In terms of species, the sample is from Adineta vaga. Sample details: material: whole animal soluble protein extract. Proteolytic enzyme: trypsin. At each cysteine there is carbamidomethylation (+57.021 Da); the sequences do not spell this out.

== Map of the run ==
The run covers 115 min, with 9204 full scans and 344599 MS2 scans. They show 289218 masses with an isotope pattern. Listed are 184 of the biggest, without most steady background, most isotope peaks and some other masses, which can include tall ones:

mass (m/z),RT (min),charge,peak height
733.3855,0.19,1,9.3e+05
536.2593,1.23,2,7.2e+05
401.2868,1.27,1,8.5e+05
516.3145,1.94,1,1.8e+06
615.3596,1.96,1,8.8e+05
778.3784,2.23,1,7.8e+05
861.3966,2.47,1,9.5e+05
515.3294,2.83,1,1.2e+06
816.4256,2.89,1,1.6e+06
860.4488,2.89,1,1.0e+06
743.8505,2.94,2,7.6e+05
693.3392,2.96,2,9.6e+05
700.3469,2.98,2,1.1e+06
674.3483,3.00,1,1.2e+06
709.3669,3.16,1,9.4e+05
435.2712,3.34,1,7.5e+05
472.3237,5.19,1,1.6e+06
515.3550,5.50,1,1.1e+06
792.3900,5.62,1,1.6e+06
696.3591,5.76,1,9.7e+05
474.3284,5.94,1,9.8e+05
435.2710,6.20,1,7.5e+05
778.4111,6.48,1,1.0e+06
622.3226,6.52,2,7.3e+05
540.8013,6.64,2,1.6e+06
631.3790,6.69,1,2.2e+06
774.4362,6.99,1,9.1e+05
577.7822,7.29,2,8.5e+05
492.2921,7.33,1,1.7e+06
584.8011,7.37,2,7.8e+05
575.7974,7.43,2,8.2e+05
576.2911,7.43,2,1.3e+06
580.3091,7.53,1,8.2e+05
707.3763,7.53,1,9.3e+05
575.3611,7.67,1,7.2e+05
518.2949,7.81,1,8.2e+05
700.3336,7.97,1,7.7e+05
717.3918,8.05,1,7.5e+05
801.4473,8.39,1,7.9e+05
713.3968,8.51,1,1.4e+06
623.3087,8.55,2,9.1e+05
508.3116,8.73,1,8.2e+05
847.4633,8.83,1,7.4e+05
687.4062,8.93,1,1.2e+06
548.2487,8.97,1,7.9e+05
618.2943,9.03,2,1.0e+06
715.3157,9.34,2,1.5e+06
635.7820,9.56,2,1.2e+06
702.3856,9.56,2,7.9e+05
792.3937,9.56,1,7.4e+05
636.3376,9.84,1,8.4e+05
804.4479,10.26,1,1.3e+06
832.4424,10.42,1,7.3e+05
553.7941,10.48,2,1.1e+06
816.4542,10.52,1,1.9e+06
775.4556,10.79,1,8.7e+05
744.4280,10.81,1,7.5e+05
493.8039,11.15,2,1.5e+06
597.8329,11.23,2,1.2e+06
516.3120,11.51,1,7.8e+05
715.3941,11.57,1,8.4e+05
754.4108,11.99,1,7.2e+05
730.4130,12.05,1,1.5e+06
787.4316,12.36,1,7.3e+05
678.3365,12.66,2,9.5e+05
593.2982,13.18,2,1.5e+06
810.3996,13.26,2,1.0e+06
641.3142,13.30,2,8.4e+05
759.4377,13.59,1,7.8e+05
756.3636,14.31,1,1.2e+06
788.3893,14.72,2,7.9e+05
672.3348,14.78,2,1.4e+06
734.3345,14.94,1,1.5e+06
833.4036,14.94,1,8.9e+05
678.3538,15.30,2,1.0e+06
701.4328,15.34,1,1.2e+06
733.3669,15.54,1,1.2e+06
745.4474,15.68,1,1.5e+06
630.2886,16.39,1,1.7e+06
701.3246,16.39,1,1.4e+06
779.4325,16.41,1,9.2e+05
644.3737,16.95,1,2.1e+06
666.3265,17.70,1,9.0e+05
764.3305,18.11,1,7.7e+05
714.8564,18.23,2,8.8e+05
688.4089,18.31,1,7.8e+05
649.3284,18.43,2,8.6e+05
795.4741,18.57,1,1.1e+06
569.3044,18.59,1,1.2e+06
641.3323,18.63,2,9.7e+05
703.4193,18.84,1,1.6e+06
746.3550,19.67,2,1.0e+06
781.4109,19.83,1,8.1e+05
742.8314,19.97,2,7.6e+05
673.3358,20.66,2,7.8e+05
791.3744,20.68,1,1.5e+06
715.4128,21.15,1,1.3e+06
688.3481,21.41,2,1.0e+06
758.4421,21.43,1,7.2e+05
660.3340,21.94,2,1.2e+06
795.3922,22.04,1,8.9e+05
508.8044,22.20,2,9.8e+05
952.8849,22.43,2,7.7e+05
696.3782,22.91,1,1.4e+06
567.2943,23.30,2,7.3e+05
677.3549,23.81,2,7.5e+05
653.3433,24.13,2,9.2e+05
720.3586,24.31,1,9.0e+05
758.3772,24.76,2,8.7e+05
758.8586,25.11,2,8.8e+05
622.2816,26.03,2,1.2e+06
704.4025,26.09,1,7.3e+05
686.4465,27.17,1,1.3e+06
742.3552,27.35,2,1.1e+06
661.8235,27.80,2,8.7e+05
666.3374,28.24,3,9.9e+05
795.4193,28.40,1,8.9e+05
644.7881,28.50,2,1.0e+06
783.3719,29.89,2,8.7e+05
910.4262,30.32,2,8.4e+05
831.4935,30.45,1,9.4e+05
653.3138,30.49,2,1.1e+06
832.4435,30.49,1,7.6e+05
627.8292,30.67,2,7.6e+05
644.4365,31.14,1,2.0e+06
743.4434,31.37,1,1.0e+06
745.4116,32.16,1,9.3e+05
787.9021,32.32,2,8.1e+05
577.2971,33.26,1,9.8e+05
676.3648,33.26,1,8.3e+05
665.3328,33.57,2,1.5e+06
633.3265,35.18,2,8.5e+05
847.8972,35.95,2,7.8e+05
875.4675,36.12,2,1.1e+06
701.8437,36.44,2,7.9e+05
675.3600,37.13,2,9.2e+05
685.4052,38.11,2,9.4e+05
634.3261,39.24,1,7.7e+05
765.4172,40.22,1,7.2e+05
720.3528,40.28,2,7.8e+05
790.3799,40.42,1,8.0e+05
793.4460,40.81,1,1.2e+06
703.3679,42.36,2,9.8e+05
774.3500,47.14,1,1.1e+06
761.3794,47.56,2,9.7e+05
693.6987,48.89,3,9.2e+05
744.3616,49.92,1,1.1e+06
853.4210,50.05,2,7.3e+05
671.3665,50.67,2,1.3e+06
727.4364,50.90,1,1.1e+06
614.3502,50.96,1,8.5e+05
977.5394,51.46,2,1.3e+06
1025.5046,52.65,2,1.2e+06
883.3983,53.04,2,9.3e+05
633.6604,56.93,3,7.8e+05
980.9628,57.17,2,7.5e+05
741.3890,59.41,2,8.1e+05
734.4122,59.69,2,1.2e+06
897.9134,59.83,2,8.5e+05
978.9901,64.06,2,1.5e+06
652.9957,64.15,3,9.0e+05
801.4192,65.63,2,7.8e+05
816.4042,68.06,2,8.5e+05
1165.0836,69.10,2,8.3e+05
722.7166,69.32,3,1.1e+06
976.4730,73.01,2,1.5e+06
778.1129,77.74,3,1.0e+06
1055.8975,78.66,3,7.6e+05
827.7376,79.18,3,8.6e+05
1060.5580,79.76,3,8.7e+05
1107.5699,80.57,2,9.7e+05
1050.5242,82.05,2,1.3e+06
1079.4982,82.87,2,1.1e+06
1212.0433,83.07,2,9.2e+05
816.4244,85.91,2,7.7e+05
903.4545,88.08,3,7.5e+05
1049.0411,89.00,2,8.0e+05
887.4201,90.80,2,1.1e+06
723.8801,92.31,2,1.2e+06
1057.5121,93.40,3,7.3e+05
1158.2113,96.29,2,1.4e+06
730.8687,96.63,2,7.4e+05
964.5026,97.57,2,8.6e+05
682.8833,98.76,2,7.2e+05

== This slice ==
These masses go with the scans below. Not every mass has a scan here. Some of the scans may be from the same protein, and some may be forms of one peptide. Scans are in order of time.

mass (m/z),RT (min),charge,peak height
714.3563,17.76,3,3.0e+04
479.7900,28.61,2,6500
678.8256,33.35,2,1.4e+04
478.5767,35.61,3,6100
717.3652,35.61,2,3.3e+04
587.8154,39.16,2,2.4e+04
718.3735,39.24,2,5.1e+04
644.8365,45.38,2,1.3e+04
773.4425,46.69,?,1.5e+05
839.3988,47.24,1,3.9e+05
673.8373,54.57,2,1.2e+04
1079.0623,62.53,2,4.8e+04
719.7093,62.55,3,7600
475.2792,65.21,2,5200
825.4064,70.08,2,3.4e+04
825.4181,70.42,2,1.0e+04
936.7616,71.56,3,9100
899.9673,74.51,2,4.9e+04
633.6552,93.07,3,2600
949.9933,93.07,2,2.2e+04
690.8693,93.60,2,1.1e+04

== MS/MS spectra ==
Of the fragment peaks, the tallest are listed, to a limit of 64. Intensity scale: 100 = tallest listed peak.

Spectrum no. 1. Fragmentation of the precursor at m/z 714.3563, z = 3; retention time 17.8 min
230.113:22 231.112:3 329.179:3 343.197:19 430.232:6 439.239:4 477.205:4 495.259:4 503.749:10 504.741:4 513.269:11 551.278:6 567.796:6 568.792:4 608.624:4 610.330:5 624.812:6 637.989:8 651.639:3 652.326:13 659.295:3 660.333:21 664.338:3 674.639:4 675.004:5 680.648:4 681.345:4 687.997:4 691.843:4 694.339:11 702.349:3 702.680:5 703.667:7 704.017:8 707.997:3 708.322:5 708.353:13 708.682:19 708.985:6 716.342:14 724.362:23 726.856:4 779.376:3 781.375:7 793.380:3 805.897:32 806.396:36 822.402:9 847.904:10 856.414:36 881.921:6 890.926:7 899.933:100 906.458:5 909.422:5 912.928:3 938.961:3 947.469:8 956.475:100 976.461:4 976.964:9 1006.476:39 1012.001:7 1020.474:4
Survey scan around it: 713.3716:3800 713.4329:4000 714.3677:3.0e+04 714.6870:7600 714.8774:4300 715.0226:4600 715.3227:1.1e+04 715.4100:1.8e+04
Peaks accounted for: -
Suggested sequence: unidentified

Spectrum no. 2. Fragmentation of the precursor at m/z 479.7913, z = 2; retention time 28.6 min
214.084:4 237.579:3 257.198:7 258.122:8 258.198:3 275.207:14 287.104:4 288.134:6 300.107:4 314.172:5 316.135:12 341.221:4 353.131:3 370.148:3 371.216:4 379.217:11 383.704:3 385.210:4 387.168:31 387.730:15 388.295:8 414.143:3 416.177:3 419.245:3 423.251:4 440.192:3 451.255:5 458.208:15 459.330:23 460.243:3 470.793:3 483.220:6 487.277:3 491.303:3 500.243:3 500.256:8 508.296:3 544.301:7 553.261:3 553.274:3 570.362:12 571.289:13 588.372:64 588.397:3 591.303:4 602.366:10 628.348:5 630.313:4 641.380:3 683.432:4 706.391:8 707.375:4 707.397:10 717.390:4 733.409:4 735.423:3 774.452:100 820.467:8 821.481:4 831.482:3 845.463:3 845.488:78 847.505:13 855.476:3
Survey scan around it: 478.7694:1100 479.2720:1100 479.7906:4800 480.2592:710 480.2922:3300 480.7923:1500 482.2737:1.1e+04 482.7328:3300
Peaks accounted for:
- y2, 275.207
- y3, 388.295
- y4, 459.330
- y5, 588.372
- y6, 774.452
- y6++, 387.730
- y7, 845.488
- y7++, 423.251
- b4, 500.256
- b5, 571.289
- y2-H2O, 257.198
- y5-H2O, 570.362
- y6-NH3++, 379.217
- b5-H2O, 553.274
- int AW, 258.122
- int EAL, 314.172
- int AWE, 387.168
- int AWEA, 458.208
Suggested sequence: LAWEALKK [tentative] / IAWEALKK [tentative]
These differ only by I and L, which have the same mass.

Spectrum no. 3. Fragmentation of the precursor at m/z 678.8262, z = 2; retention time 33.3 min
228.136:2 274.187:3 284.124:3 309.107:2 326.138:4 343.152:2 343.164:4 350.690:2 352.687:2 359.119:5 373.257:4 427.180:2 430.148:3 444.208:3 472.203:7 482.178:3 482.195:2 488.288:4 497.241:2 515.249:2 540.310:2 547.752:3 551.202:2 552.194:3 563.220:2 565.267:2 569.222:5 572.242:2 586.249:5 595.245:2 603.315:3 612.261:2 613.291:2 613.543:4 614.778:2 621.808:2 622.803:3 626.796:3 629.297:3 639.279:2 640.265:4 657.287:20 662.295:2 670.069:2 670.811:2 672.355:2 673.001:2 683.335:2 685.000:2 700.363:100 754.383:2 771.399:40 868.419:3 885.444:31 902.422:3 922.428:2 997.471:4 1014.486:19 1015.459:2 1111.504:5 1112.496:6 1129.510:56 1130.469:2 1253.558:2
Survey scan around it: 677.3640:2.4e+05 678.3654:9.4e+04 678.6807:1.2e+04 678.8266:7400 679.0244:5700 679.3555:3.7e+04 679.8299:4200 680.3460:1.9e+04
Peaks accounted for:
- y2, 274.187
- y3, 373.257
- y4, 488.288
- y5, 603.315
- y6, 700.363
- y6++, 350.690
- y7, 771.399
- y8, 885.444
- y9, 1014.486
- y10, 1129.510
- y10++, 565.267
- y11++, 621.808
- b2, 228.136
- b3, 343.164
- b4, 472.203
- b5, 586.249
- b6, 657.287
- y6-NH3, 683.335
- y7-NH3, 754.383
- y8-NH3, 868.419
- y9-NH3, 997.471
- y10-H2O, 1111.504
- y10-NH3, 1112.496
- y11-NH3++, 613.291
- b3-NH3, 326.138
- b5-NH3, 569.222
- b6-H2O, 639.279
- b6-NH3, 640.265
- a4, 444.208
- int APD, 284.124
- int DEN, 359.119
Suggested sequence: NIDENAPDDVVR [confident]

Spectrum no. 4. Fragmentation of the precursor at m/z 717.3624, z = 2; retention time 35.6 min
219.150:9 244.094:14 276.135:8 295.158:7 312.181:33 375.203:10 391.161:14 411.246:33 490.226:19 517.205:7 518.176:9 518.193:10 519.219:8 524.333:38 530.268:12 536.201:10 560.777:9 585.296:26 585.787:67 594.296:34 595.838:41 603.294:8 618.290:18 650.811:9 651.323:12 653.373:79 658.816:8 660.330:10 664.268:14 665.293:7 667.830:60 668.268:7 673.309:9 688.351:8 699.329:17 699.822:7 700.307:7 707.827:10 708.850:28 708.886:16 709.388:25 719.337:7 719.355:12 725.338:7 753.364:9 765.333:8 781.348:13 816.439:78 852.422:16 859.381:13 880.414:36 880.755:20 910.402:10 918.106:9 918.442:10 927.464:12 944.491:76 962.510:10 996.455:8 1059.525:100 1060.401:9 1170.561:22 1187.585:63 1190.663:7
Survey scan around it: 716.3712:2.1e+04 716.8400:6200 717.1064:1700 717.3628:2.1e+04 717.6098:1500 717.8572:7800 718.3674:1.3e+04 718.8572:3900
Peaks accounted for:
- y2, 312.181
- y3, 411.246
- y4, 524.333
- y5, 653.373
- y6, 816.439
- y7, 944.491
- y8, 1059.525
- y8++, 530.268
- y9, 1187.585
- y9++, 594.296
- y10++, 667.830
- b3, 375.203
- b4, 490.226
- b5, 618.290
- b6, 781.348
- b7, 910.402
- y7-NH3, 927.464
- y9-NH3, 1170.561
- y9-H2O++, 585.296
- y9-NH3++, 585.787
- y10-H2O++, 658.816
- a2, 219.150
- a6, 753.364
- precursor-NH3++, 708.850
- int QD, 244.094
- int FQ, 276.135
- int FQD, 391.161
- int FQDQ, 519.219
- int DQYE, 536.201
Suggested sequence: VFQDQYEIVHR [confident]

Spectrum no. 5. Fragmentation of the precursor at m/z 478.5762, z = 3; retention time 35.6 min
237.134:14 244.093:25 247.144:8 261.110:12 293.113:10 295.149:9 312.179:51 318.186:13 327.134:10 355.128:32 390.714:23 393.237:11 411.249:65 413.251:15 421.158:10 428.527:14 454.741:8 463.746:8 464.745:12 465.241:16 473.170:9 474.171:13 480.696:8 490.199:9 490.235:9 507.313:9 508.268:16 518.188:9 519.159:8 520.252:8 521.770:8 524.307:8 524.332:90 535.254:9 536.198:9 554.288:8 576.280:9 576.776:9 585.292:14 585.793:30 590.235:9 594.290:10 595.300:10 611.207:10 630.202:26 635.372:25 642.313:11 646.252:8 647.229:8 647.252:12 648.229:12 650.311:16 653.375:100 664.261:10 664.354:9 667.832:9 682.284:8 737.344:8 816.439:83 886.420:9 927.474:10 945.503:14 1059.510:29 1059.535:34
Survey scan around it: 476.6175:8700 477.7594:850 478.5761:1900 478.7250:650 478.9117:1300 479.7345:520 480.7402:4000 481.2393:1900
Same neutral mass as scan 4, at another charge and at about the same time. Recurring here: scan 4's b4, y2, y3, y4, y5, y6, y9++ and y10++.
Peaks accounted for:
- y2, 312.179
- y3, 411.249
- y4, 524.332
- y5, 653.375
- y6, 816.439
- y9++, 594.290
- y10++, 667.832
- b2, 247.144
- b4, 490.235
- y2-NH3, 295.149
- y3-H2O, 393.237
- y4-NH3, 507.313
- y5-H2O, 635.372
- y5-H2O++, 318.186
- y7-NH3, 927.474
- y7-H2O++, 463.746
- y9-H2O++, 585.292
- int VH, 237.134
- int QD, 244.093
- int YE, 293.113
- int DQYE, 536.198
Suggested sequence: VFQDQYEIVHR [confident]

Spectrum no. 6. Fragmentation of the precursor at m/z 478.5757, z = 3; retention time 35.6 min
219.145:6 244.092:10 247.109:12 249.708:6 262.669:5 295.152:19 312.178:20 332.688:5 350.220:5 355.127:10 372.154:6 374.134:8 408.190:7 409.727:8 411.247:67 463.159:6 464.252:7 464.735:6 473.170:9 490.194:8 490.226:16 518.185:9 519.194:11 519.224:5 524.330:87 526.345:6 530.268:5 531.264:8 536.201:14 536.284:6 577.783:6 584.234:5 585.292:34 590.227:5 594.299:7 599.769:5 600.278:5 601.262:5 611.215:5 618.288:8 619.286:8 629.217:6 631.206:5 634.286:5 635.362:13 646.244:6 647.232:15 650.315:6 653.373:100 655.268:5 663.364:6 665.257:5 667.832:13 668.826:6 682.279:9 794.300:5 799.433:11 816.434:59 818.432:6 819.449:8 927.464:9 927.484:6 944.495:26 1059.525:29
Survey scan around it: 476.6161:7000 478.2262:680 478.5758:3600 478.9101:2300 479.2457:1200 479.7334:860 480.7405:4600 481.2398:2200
The same precursor as scan 5 and at about the same time. Shared peaks include scan 5's b4, y2, y3, y4, y5, y6, y9++ and y10++.
Peaks accounted for:
- y2, 312.178
- y3, 411.247
- y4, 524.330
- y4++, 262.669
- y5, 653.373
- y6, 816.434
- y7, 944.495
- y8, 1059.525
- y8++, 530.268
- y9++, 594.299
- y10++, 667.832
- b4, 490.226
- b5, 618.288
- y2-NH3, 295.152
- y5-H2O, 635.362
- y7-NH3, 927.464
- y9-H2O++, 585.292
- b5-H2O, 600.278
- b5-NH3, 601.262
- a2, 219.145
- int QD, 244.092
- int IVH, 350.220
- int QDQ, 372.154
- int FQDQ, 519.224
- int DQYE, 536.201
Suggested sequence: VFQDQYEIVHR [confident]

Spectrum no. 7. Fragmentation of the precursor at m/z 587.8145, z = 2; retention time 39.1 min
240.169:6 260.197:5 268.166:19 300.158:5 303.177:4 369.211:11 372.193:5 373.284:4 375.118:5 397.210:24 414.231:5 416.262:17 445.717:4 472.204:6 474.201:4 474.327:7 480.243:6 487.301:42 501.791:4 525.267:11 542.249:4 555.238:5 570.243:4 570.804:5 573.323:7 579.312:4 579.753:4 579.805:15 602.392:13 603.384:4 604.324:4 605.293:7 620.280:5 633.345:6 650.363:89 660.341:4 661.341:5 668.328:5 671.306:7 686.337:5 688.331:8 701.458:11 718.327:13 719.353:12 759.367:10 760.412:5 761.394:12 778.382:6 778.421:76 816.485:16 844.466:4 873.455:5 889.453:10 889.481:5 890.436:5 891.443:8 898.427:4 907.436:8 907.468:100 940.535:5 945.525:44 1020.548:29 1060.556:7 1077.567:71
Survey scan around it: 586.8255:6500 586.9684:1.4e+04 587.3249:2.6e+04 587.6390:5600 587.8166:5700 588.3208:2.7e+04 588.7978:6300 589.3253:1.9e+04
Peaks accounted for:
- y2, 303.177
- y3, 416.262
- y4, 487.301
- y5, 650.363
- y6, 778.421
- y7, 907.468
- y8, 1020.548
- y9, 1077.567
- b3, 268.166
- b4, 397.210
- b5, 525.267
- b6, 688.331
- b7, 759.367
- y6-NH3, 761.394
- y7-H2O, 889.453
- y7-NH3, 890.436
- b6-NH3, 671.306
- a3, 240.169
- a4, 369.211
- int GIE, 300.158
Suggested sequence: PGIEQYAIQR [confident]

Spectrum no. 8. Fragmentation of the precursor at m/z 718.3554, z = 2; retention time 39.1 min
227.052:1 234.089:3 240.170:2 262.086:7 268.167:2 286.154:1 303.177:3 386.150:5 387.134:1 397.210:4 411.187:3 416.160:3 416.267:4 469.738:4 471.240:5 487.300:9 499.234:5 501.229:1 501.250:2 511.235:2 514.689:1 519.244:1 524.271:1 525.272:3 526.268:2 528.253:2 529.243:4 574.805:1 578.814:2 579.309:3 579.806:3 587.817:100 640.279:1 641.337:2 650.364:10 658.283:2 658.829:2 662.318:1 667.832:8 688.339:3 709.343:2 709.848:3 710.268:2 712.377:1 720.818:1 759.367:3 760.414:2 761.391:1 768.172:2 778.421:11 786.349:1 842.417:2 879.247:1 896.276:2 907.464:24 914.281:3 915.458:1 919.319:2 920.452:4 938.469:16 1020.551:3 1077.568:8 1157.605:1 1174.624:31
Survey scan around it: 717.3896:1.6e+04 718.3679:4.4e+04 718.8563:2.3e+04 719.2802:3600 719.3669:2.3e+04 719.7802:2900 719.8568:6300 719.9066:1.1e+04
Against scan 7, this peptide measures about 261.08 Da heavier. Recurring here: scan 7's y2, y3, y4, y5, y6, y7, y8 and y9. Shifted by that mass: scan 7's b3 to 529.243 (b5 here), b4 to 658.283 (b6 here), b5 to 786.349 (b7 here).
Peaks accounted for:
- y2, 303.177
- y3, 416.267
- y4, 487.300
- y5, 650.364
- y6, 778.421
- y7, 907.464
- y8, 1020.551
- y9, 1077.568
- y10, 1174.624
- y10++, 587.817
- y11++, 667.832
- b2, 262.086
- b4, 416.160
- b5, 529.243
- b6, 658.283
- b7, 786.349
- y2-NH3, 286.154
- y6-NH3, 761.391
- y10-NH3, 1157.605
- y10-H2O++, 578.814
- y10-NH3++, 579.309
- y11-H2O++, 658.829
- b5-H2O, 511.235
- b6-H2O, 640.279
- a2, 234.089
- a5, 501.250
- precursor-H2O++, 709.343
- precursor-NH3++, 709.848
- int PGI, 268.167
- int PGIE, 397.210
- y10-NH3++ 13C, 579.806
Suggested sequence: TCPGIEQYAIQR [confident]

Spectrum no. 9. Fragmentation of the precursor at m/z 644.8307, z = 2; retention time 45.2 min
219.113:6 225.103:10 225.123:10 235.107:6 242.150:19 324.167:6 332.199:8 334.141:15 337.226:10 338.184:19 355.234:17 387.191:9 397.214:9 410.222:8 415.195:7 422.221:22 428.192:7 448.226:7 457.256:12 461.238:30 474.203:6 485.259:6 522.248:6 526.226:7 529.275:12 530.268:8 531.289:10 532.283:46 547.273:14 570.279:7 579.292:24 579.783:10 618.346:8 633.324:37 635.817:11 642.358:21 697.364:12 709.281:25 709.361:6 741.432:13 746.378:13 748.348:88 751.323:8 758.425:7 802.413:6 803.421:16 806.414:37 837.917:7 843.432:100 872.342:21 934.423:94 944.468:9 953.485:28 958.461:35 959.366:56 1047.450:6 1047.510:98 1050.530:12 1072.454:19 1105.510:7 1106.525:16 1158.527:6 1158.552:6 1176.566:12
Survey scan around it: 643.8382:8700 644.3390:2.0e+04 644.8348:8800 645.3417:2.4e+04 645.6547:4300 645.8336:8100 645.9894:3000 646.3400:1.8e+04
Peaks accounted for:
- y4, 461.238
- y5, 532.283
- y6, 633.324
- y7, 748.348
- y8, 934.423
- y9, 1047.510
- b2, 242.150
- b3, 355.234
- y3-NH3, 387.191
- y10-NH3, 1158.552
- y10-H2O++, 579.292
- y10-NH3++, 579.783
- b2-NH3, 225.123
- b3-H2O, 337.226
- precursor-H2O++, 635.817
- int LWD, 415.195
- int WDTA, 474.203
Suggested sequence: LQLWDTAGQEK [confident]

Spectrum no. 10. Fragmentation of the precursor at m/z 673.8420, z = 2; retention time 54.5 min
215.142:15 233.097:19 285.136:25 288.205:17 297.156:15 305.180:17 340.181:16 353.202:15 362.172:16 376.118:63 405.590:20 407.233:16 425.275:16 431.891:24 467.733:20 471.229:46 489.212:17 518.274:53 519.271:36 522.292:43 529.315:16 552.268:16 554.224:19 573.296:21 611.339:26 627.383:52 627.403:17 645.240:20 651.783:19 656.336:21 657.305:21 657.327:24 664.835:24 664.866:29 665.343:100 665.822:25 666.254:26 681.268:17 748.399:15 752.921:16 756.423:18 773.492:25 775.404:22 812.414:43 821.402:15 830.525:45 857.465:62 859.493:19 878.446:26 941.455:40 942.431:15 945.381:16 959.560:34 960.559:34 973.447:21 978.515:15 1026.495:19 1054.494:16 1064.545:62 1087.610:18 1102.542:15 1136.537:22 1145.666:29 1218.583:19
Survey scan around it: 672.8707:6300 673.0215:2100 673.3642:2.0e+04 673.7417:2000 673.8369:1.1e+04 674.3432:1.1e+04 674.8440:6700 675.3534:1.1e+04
Peaks accounted for:
- y3, 305.180
- b4, 518.274
- b5, 665.343
- b6, 812.414
- b7, 941.455
- b7++, 471.229
- precursor-H2O++, 664.835
- int VDF, 362.172
Suggested sequence: FRVDFFETSAK [confident]

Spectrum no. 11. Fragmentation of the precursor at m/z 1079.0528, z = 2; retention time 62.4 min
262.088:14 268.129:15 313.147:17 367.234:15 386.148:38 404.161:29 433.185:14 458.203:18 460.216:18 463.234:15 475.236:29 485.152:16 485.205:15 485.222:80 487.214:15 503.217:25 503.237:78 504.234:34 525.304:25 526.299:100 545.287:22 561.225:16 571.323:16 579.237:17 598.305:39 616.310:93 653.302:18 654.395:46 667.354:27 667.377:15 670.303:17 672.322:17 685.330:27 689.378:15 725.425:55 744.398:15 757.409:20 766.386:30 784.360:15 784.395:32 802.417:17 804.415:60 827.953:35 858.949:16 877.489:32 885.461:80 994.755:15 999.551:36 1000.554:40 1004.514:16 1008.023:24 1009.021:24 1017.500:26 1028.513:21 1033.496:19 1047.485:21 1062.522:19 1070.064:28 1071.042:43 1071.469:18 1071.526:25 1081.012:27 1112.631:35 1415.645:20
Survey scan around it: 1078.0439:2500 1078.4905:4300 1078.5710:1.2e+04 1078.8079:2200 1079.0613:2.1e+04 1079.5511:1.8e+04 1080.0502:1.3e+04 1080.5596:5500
Peaks accounted for:
- y6, 526.299
- y7, 654.395
- y8, 725.425
- y9, 885.461
- y16++, 827.953
- y17++, 877.489
- y19++, 1008.023
- b4, 404.161
- b5, 503.237
- b6, 616.310
- b8, 802.417
- b4-H2O, 386.148
- b5-H2O, 485.222
- b6-H2O, 598.305
- b7-H2O, 685.330
- b8-H2O, 784.395
- a5, 475.236
- precursor-H2O++, 1070.064
- int CT, 262.088
Suggested sequence: AACTVLSVDEIICAKPAGGPK [fairly confident]

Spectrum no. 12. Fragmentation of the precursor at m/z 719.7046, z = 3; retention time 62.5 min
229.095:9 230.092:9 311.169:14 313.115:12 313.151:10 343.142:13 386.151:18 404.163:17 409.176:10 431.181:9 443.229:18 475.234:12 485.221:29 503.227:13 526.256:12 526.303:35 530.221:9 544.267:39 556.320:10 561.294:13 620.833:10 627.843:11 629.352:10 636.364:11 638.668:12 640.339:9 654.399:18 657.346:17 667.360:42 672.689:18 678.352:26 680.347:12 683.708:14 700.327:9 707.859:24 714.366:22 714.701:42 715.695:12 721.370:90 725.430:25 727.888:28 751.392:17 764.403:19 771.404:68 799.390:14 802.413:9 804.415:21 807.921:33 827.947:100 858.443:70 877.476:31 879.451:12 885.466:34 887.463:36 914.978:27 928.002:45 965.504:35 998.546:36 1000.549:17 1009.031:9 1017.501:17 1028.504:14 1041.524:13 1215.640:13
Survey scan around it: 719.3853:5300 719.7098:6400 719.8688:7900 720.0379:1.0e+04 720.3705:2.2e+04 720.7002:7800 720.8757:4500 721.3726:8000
Same neutral mass as scan 11, at another charge and at about the same time. The peaks in common include that scan's b5, b8, y6, y7, y8, y9, y16++ and y17++.
Peaks accounted for:
- y6, 526.303
- y7, 654.399
- y8, 725.430
- y9, 885.466
- y9++, 443.229
- y10, 998.546
- y11++, 556.320
- y12++, 620.833
- y13++, 678.352
- y14++, 727.888
- y15++, 771.404
- y16++, 827.947
- y17++, 877.476
- y18++, 928.002
- b4, 404.163
- b5, 503.227
- b8, 802.413
- b4-H2O, 386.151
- b5-H2O, 485.221
- a5, 475.234
- int SVDE, 431.181
Suggested sequence: AACTVLSVDEIICAKPAGGPK [confident]

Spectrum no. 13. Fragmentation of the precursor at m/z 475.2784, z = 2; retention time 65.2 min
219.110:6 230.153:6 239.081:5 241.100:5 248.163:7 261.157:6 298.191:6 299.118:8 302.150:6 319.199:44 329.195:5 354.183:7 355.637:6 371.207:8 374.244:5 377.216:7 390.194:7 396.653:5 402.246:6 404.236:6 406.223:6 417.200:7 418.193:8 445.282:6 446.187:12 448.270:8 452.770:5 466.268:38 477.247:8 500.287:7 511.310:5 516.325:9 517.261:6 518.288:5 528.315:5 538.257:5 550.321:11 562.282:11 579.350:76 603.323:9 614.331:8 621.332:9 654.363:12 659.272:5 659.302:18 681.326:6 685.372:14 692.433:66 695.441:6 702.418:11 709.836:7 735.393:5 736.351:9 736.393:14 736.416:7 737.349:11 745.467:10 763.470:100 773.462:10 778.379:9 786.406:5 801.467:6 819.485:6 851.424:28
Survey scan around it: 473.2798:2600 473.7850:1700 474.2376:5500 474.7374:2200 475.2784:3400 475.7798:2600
Peaks accounted for:
- y2, 248.163
- y3, 319.199
- y4, 466.268
- y5, 579.350
- y6, 692.433
- y7, 763.470
- b3, 371.207
- y2-H2O, 230.153
- y7-H2O, 745.467
- int ILF, 374.244
- int AILF, 445.282
Suggested sequence: WAILFATK [confident]

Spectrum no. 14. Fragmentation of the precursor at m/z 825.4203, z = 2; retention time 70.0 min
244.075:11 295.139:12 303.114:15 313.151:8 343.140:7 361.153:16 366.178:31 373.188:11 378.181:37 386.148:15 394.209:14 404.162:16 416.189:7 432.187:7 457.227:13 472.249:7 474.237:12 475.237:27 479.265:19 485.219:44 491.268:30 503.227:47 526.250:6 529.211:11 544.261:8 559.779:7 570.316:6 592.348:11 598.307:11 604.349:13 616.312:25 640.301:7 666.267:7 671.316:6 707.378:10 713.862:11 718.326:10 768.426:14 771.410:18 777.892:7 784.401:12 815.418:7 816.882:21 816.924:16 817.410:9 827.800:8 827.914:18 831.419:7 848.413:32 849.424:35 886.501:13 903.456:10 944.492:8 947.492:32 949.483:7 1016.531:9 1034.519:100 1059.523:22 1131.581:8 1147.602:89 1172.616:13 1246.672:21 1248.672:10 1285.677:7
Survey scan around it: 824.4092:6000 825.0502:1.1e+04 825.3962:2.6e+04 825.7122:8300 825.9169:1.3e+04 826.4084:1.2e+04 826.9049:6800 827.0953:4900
Compared with scan 11, the neutral mass is about 507.26 Da lighter. Shared peaks include scan 11's b4, b5 and b6.
Peaks accounted for:
- y3, 378.181
- y4, 491.268
- y5, 604.349
- y7, 848.413
- y8, 947.492
- y9, 1034.519
- y10, 1147.602
- y11, 1246.672
- b3, 303.114
- b4, 404.162
- b5, 503.227
- b6, 616.312
- y3-NH3, 361.153
- y4-NH3, 474.237
- b4-H2O, 386.148
- b5-H2O, 485.219
- b6-H2O, 598.307
- b8-H2O, 784.401
- a5, 475.237
- int VDEI, 457.227
- y7 13C, 849.424
Suggested sequence: AACTVLSVDEIICAK [confident]

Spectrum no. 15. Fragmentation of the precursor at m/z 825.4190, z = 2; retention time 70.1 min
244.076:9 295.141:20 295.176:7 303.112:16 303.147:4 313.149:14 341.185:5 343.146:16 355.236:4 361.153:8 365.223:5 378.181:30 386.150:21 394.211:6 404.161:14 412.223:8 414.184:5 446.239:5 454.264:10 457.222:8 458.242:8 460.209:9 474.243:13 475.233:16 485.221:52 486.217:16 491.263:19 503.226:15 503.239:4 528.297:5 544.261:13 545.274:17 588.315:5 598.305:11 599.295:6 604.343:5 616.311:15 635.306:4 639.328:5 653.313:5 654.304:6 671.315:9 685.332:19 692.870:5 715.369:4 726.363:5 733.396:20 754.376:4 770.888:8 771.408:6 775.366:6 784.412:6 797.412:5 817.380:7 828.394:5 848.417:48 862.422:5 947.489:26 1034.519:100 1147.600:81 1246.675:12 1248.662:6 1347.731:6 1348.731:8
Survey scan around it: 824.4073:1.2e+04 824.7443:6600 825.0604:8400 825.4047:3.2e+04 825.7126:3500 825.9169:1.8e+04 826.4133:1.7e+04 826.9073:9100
Same precursor as scan 14 and at about the same time. Recurring here: that scan's y3, y4, y5, y7, y8, y9, y10 and y11.
Peaks accounted for:
- y3, 378.181
- y4, 491.263
- y5, 604.343
- y6, 733.396
- y7, 848.417
- y8, 947.489
- y8++, 474.243
- y9, 1034.519
- y10, 1147.600
- y11, 1246.675
- y12, 1347.731
- y13++, 754.376
- b3, 303.112
- b4, 404.161
- b5, 503.226
- b6, 616.311
- y3-NH3, 361.153
- y6-H2O, 715.369
- b4-H2O, 386.150
- b5-H2O, 485.221
- b6-H2O, 598.305
- b7-H2O, 685.332
- b8-H2O, 784.412
- a5, 475.233
- a6, 588.315
- int IICA, 458.242
- y12 13C, 1348.731
Suggested sequence: AACTVLSVDEIICAK [confident]

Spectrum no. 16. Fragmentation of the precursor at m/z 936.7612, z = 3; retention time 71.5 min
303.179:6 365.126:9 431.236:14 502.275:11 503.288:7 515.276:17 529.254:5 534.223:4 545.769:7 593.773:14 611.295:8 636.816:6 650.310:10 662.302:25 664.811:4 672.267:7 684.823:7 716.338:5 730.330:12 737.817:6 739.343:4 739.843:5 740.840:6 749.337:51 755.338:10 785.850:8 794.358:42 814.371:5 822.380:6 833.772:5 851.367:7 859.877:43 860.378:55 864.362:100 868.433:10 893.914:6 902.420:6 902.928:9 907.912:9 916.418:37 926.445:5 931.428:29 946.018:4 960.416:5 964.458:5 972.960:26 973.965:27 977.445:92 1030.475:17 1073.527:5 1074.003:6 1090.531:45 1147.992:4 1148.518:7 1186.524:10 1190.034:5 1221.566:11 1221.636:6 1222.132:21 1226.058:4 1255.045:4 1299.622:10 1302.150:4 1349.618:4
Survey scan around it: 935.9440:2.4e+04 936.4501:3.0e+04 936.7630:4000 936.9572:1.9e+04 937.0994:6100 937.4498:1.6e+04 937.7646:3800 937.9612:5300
Peaks accounted for:
- y2, 303.179
- y3, 431.236
- y4, 502.275
- y5, 662.302
- y6, 749.337
- y7, 864.362
- y8, 977.445
- y9, 1090.531
- y9++, 545.769
- y10, 1221.566
- y10++, 611.295
- y11, 1349.618
- y12++, 755.338
- b4, 515.276
- b8, 926.445
- b9++, 529.254
- b10, 1186.524
- b10++, 593.773
- b11, 1299.622
- b11++, 650.310
- b12++, 730.330
- b13++, 794.358
- b14++, 859.877
- b15++, 916.418
- b16++, 972.960
- b17++, 1030.475
- b18++, 1074.003
- y8-NH3, 960.416
- b13-NH3++, 785.850
- b14-NH3++, 851.367
- b15-NH3++, 907.912
- b16-NH3++, 964.458
- int PGQEME, 672.267
- b14++ 13C, 860.378
Suggested sequence: MNLRPGQEMELCQMILDSCAQQR [confident]

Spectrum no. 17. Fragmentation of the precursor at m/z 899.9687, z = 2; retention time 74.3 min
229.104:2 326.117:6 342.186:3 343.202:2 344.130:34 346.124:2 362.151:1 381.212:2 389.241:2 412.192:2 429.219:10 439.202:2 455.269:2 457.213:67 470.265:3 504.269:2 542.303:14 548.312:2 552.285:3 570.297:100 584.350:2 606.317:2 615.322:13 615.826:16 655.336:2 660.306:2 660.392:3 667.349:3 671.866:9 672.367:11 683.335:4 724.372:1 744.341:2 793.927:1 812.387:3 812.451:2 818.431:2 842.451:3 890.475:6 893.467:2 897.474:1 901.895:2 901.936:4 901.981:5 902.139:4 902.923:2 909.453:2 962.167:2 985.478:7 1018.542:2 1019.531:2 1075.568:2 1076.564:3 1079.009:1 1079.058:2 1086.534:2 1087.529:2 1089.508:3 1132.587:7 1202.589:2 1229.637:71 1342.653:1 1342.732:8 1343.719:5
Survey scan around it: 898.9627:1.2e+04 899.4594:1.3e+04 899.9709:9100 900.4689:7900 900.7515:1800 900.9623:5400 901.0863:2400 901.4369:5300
Peaks accounted for:
- y6, 660.392
- y8, 890.475
- y10, 1018.542
- y11, 1075.568
- y12, 1132.587
- y13, 1229.637
- y13++, 615.322
- y14, 1342.732
- y14++, 671.866
- y16++, 793.927
- y17++, 842.451
- b3, 344.130
- b4, 457.213
- b5, 570.297
- b6, 667.349
- b7, 724.372
- b10, 909.453
- y13-H2O++, 606.317
- b3-H2O, 326.117
- b4-H2O, 439.202
- b5-H2O, 552.285
- a4, 429.219
- a5, 542.303
- int PML, 342.186
- int PMLL, 455.269
- y13++ 13C, 615.826
- y14++ 13C, 672.367
- y11 13C, 1076.564
Suggested sequence: DPMLLPGGGATEIELASK [confident]

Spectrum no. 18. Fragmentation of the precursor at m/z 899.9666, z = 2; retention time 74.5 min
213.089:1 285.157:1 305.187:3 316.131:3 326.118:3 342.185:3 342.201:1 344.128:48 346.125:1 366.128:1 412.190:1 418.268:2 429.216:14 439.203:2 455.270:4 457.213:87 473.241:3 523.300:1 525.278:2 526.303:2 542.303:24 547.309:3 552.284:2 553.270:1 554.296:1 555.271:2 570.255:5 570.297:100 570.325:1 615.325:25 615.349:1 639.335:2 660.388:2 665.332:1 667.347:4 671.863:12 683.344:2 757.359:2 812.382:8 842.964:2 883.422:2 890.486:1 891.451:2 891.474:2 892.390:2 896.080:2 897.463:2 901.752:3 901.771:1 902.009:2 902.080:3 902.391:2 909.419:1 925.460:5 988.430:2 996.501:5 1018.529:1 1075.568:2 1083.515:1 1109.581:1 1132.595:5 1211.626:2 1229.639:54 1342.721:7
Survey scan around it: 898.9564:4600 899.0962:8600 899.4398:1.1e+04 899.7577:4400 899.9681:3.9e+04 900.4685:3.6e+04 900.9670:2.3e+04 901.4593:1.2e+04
Same precursor as scan 17 and at about the same time. The peaks in common include that scan's y8, y10, y11, y12, y13, y13++, y14 and y14++.
Peaks accounted for:
- y3, 305.187
- y4, 418.268
- y5, 547.309
- y6, 660.388
- y8, 890.486
- y10, 1018.529
- y11, 1075.568
- y12, 1132.595
- y13, 1229.639
- y13++, 615.325
- y14, 1342.721
- y14++, 671.863
- b2, 213.089
- b3, 344.128
- b4, 457.213
- b5, 570.297
- b6, 667.347
- y13-H2O, 1211.626
- b3-H2O, 326.118
- b4-H2O, 439.203
- b5-H2O, 552.284
- a3, 316.131
- a4, 429.216
- a5, 542.303
- precursor-NH3++, 891.451
- int PML, 342.185
- int PMLL, 455.270
Suggested sequence: DPMLLPGGGATEIELASK [confident]

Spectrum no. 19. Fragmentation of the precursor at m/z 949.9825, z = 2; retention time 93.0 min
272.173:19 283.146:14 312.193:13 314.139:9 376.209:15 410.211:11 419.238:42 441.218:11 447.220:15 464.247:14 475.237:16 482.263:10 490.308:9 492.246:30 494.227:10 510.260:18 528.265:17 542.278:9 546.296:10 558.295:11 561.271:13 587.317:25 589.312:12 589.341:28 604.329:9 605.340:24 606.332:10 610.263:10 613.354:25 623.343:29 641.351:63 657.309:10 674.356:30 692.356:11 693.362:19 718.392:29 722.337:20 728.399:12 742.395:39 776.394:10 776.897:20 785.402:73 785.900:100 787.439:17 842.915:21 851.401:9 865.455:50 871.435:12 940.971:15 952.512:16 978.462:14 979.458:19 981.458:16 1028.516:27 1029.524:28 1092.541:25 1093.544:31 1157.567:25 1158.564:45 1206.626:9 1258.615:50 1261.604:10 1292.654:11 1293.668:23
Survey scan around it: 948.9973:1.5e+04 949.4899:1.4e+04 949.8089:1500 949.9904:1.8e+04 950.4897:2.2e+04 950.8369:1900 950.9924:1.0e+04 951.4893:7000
Peaks accounted for:
- y2, 272.173
- y3, 419.238
- y5, 589.341
- y6, 718.392
- y7, 865.455
- y8, 1028.516
- y9, 1157.567
- y10, 1258.615
- y13++, 785.402
- y14++, 842.915
- b5, 528.265
- b6, 641.351
- b7, 742.395
- b8, 871.435
- y13-H2O++, 776.394
- y13-NH3++, 776.897
- b5-H2O, 510.260
- b6-H2O, 623.343
- a6, 613.354
- precursor-H2O++, 940.971
- int PTL, 312.193
- int PTLTE, 542.278
- y13++ 13C, 785.900
- y8 13C, 1029.524
Suggested sequence: LTDPTLTEYFEGIFPR [tentative] / LTDPTLTEYFEGLFPR [tentative]
These differ only by I and L, which have the same mass.
Likely also present: TATFAISILQQLDMESK, 2+, precursor 948.49. Ions: b5 492.246, y4 494.227, b7 692.356, y6 722.337

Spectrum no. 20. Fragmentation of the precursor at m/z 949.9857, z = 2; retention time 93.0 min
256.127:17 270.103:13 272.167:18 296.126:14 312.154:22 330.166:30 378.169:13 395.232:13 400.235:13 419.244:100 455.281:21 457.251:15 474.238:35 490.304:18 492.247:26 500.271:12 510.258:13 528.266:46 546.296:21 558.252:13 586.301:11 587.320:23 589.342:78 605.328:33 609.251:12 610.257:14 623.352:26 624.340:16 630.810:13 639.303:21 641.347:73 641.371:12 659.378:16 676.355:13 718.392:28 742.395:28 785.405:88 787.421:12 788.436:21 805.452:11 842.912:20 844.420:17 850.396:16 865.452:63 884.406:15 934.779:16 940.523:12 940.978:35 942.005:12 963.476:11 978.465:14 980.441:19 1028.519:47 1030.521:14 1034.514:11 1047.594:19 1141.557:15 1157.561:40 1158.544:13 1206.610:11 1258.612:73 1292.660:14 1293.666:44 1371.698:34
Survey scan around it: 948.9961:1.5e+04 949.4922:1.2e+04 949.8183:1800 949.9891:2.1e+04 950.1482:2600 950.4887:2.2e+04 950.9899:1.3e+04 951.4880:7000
Peaks accounted for:
- y2, 272.167
- y3, 419.244
- y5, 589.342
- y6, 718.392
- y7, 865.452
- y8, 1028.519
- y9, 1157.561
- y10, 1258.612
- y11, 1371.698
- y13++, 785.405
- y14++, 842.912
- b3, 330.166
- b5, 528.266
- b6, 641.347
- b7, 742.395
- b9, 1034.514
- b3-H2O, 312.154
- b5-H2O, 510.258
- b6-H2O, 623.352
- a5, 500.271
- precursor-H2O++, 940.978
Suggested sequence: LTDPTLTEYFEGIFPR [tentative] / LTDPTLTEYFEGLFPR [tentative]
These differ only by I and L, which have the same mass.
Likely also present: TATFAISILQQLDMESK, 2+, precursor 948.49. Ions: b5 492.247, b6 605.328, y5 609.251, y7 850.396

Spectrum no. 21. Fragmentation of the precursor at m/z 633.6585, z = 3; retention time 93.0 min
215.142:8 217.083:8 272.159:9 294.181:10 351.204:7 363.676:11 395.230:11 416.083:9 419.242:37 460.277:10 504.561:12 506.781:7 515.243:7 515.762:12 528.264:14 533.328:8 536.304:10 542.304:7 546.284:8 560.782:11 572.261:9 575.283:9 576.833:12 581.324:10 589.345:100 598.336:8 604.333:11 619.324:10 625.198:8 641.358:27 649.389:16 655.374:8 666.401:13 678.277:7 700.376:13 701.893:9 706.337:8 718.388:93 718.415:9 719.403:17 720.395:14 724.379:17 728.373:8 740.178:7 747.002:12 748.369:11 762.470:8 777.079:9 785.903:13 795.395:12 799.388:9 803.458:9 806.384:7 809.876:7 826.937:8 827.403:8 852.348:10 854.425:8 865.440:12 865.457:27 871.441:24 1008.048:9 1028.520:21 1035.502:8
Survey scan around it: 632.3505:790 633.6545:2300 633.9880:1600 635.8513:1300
Peaks accounted for:
- y3, 419.242
- y5, 589.345
- y6, 718.388
- y7, 865.457
- y8, 1028.520
- b2, 215.142
- b5, 528.264
- b8, 871.441
- y6-H2O, 700.376
- int TD, 217.083
Suggested sequence: LTDPTLTEYFEGIFPR [tentative] / LTDPTLTEYFEGLFPR [tentative]
These differ only by I and L, which have the same mass.

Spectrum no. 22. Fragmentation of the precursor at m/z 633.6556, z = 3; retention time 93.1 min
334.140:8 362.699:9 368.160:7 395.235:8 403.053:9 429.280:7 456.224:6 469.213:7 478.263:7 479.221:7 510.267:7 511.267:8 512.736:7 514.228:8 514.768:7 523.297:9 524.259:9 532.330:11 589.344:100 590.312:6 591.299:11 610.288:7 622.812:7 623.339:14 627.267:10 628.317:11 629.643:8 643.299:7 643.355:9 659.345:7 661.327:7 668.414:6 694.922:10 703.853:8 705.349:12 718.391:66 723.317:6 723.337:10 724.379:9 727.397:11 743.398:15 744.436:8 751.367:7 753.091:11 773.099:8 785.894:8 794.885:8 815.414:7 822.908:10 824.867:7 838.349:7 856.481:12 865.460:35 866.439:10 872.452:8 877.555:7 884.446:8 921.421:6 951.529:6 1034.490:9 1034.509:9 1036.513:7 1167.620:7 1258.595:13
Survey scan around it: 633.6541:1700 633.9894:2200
Peaks accounted for:
- y4, 532.330
- y5, 589.344
- y6, 718.391
- y7, 865.460
- y8++, 514.768
- y10, 1258.595
- b9, 1034.509
- y15-H2O++, 884.446
- b6-H2O, 623.339
- b7-H2O, 724.379
- int FEG, 334.140
- int PTLTEY, 705.349
Suggested sequence: LTDPTLTEYFEGIFPR [tentative] / LTDPTLTEYFEGLFPR [tentative]
These differ only by I and L, which have the same mass.

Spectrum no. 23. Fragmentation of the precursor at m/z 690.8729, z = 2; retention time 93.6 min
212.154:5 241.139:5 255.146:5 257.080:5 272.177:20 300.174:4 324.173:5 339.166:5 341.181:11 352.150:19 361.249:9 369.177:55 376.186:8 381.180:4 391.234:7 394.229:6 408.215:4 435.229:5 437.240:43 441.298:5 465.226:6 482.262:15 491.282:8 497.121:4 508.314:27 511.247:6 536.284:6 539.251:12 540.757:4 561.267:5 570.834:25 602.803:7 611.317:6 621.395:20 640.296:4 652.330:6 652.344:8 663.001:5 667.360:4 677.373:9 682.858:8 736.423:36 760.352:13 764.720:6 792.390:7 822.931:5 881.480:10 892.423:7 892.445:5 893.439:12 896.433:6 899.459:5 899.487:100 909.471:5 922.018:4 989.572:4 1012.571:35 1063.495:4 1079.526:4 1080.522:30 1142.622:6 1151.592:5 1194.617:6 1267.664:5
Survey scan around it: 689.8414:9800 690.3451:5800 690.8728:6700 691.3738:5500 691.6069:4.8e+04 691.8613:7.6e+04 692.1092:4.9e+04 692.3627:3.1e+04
Peaks accounted for:
- y3, 361.249
- y4, 508.314
- y5, 621.395
- y6, 736.423
- y7, 899.487
- y8, 1012.571
- y4-NH3, 491.282
- y7-H2O, 881.480
- int DLF, 376.186
- int YDLF, 539.251
Suggested sequence: VHELYDLFITK selected as M+3 [fairly confident]

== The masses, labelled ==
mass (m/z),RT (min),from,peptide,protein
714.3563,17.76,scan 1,unlabelled,-
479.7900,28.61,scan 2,LAWEALKK (I or L uncertain),MI domain-containing protein (A0A813SMQ9)
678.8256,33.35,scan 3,NIDENAPDDVVR,Uncharacterized protein (A0A814ZP29)
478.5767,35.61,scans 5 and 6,VFQDQYEIVHR,MI domain-containing protein (A0A813SMQ9)
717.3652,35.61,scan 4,VFQDQYEIVHR,MI domain-containing protein (A0A813SMQ9)
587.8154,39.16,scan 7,PGIEQYAIQR,T-complex protein 1 subunit theta (A0A814H5G8)
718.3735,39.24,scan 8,TCPGIEQYAIQR,T-complex protein 1 subunit theta (A0A814H5G8)
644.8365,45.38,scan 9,LQLWDTAGQEK,Uncharacterized protein (A0A814ZP29)
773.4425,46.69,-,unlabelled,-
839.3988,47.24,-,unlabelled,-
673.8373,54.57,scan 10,FRVDFFETSAK,Uncharacterized protein (A0A814ZP29)
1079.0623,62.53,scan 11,AACTVLSVDEIICAKPAGGPK,T-complex protein 1 subunit theta (A0A814H5G8)
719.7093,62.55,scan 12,AACTVLSVDEIICAKPAGGPK,T-complex protein 1 subunit theta (A0A814H5G8)
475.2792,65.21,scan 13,WAILFATK,T-complex protein 1 subunit theta (A0A814H5G8)
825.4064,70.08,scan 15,AACTVLSVDEIICAK,T-complex protein 1 subunit theta (A0A814H5G8)
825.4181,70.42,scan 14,AACTVLSVDEIICAK,T-complex protein 1 subunit theta (A0A814H5G8)
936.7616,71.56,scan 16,MNLRPGQEMELCQMILDSCAQQR,MI domain-containing protein (A0A813SMQ9)
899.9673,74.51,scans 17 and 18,DPMLLPGGGATEIELASK,T-complex protein 1 subunit theta (A0A814H5G8)
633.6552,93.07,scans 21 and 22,LTDPTLTEYFEGIFPR (I or L uncertain),MI domain-containing protein (A0A813SMQ9)
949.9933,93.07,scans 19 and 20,LTDPTLTEYFEGIFPR (I or L uncertain),MI domain-containing protein (A0A813SMQ9)
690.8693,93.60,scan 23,VHELYDLFITK selected as M+3,T-complex protein 1 subunit theta (A0A814H5G8)

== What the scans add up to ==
- Scans 2, 4, 5, 6, 16, 19, 20, 21 and 22: 4 peptides of MI domain-containing protein (EDS130_LOCUS4900, A0A813SMQ9, Adineta ricciae). These scans cover residues 162-169, 488-510, 537-547 and 612-627 of its 798 residues.
- Scans 3, 9 and 10: 3 peptides of Uncharacterized protein (EDS130_LOCUS27619, A0A814ZP29, Adineta ricciae). These scans cover residues 62-72, 108-119 and 146-156 of its 223 residues.
- Scans 7, 8, 11, 12, 13, 14, 15, 17, 18 and 23: 7 peptides of T-complex protein 1 subunit theta (XAT740_LOCUS13466, A0A814H5G8, Adineta ricciae). These scans cover residues 409-426, 433-444, 512-522 and 524-552 of its 563 residues.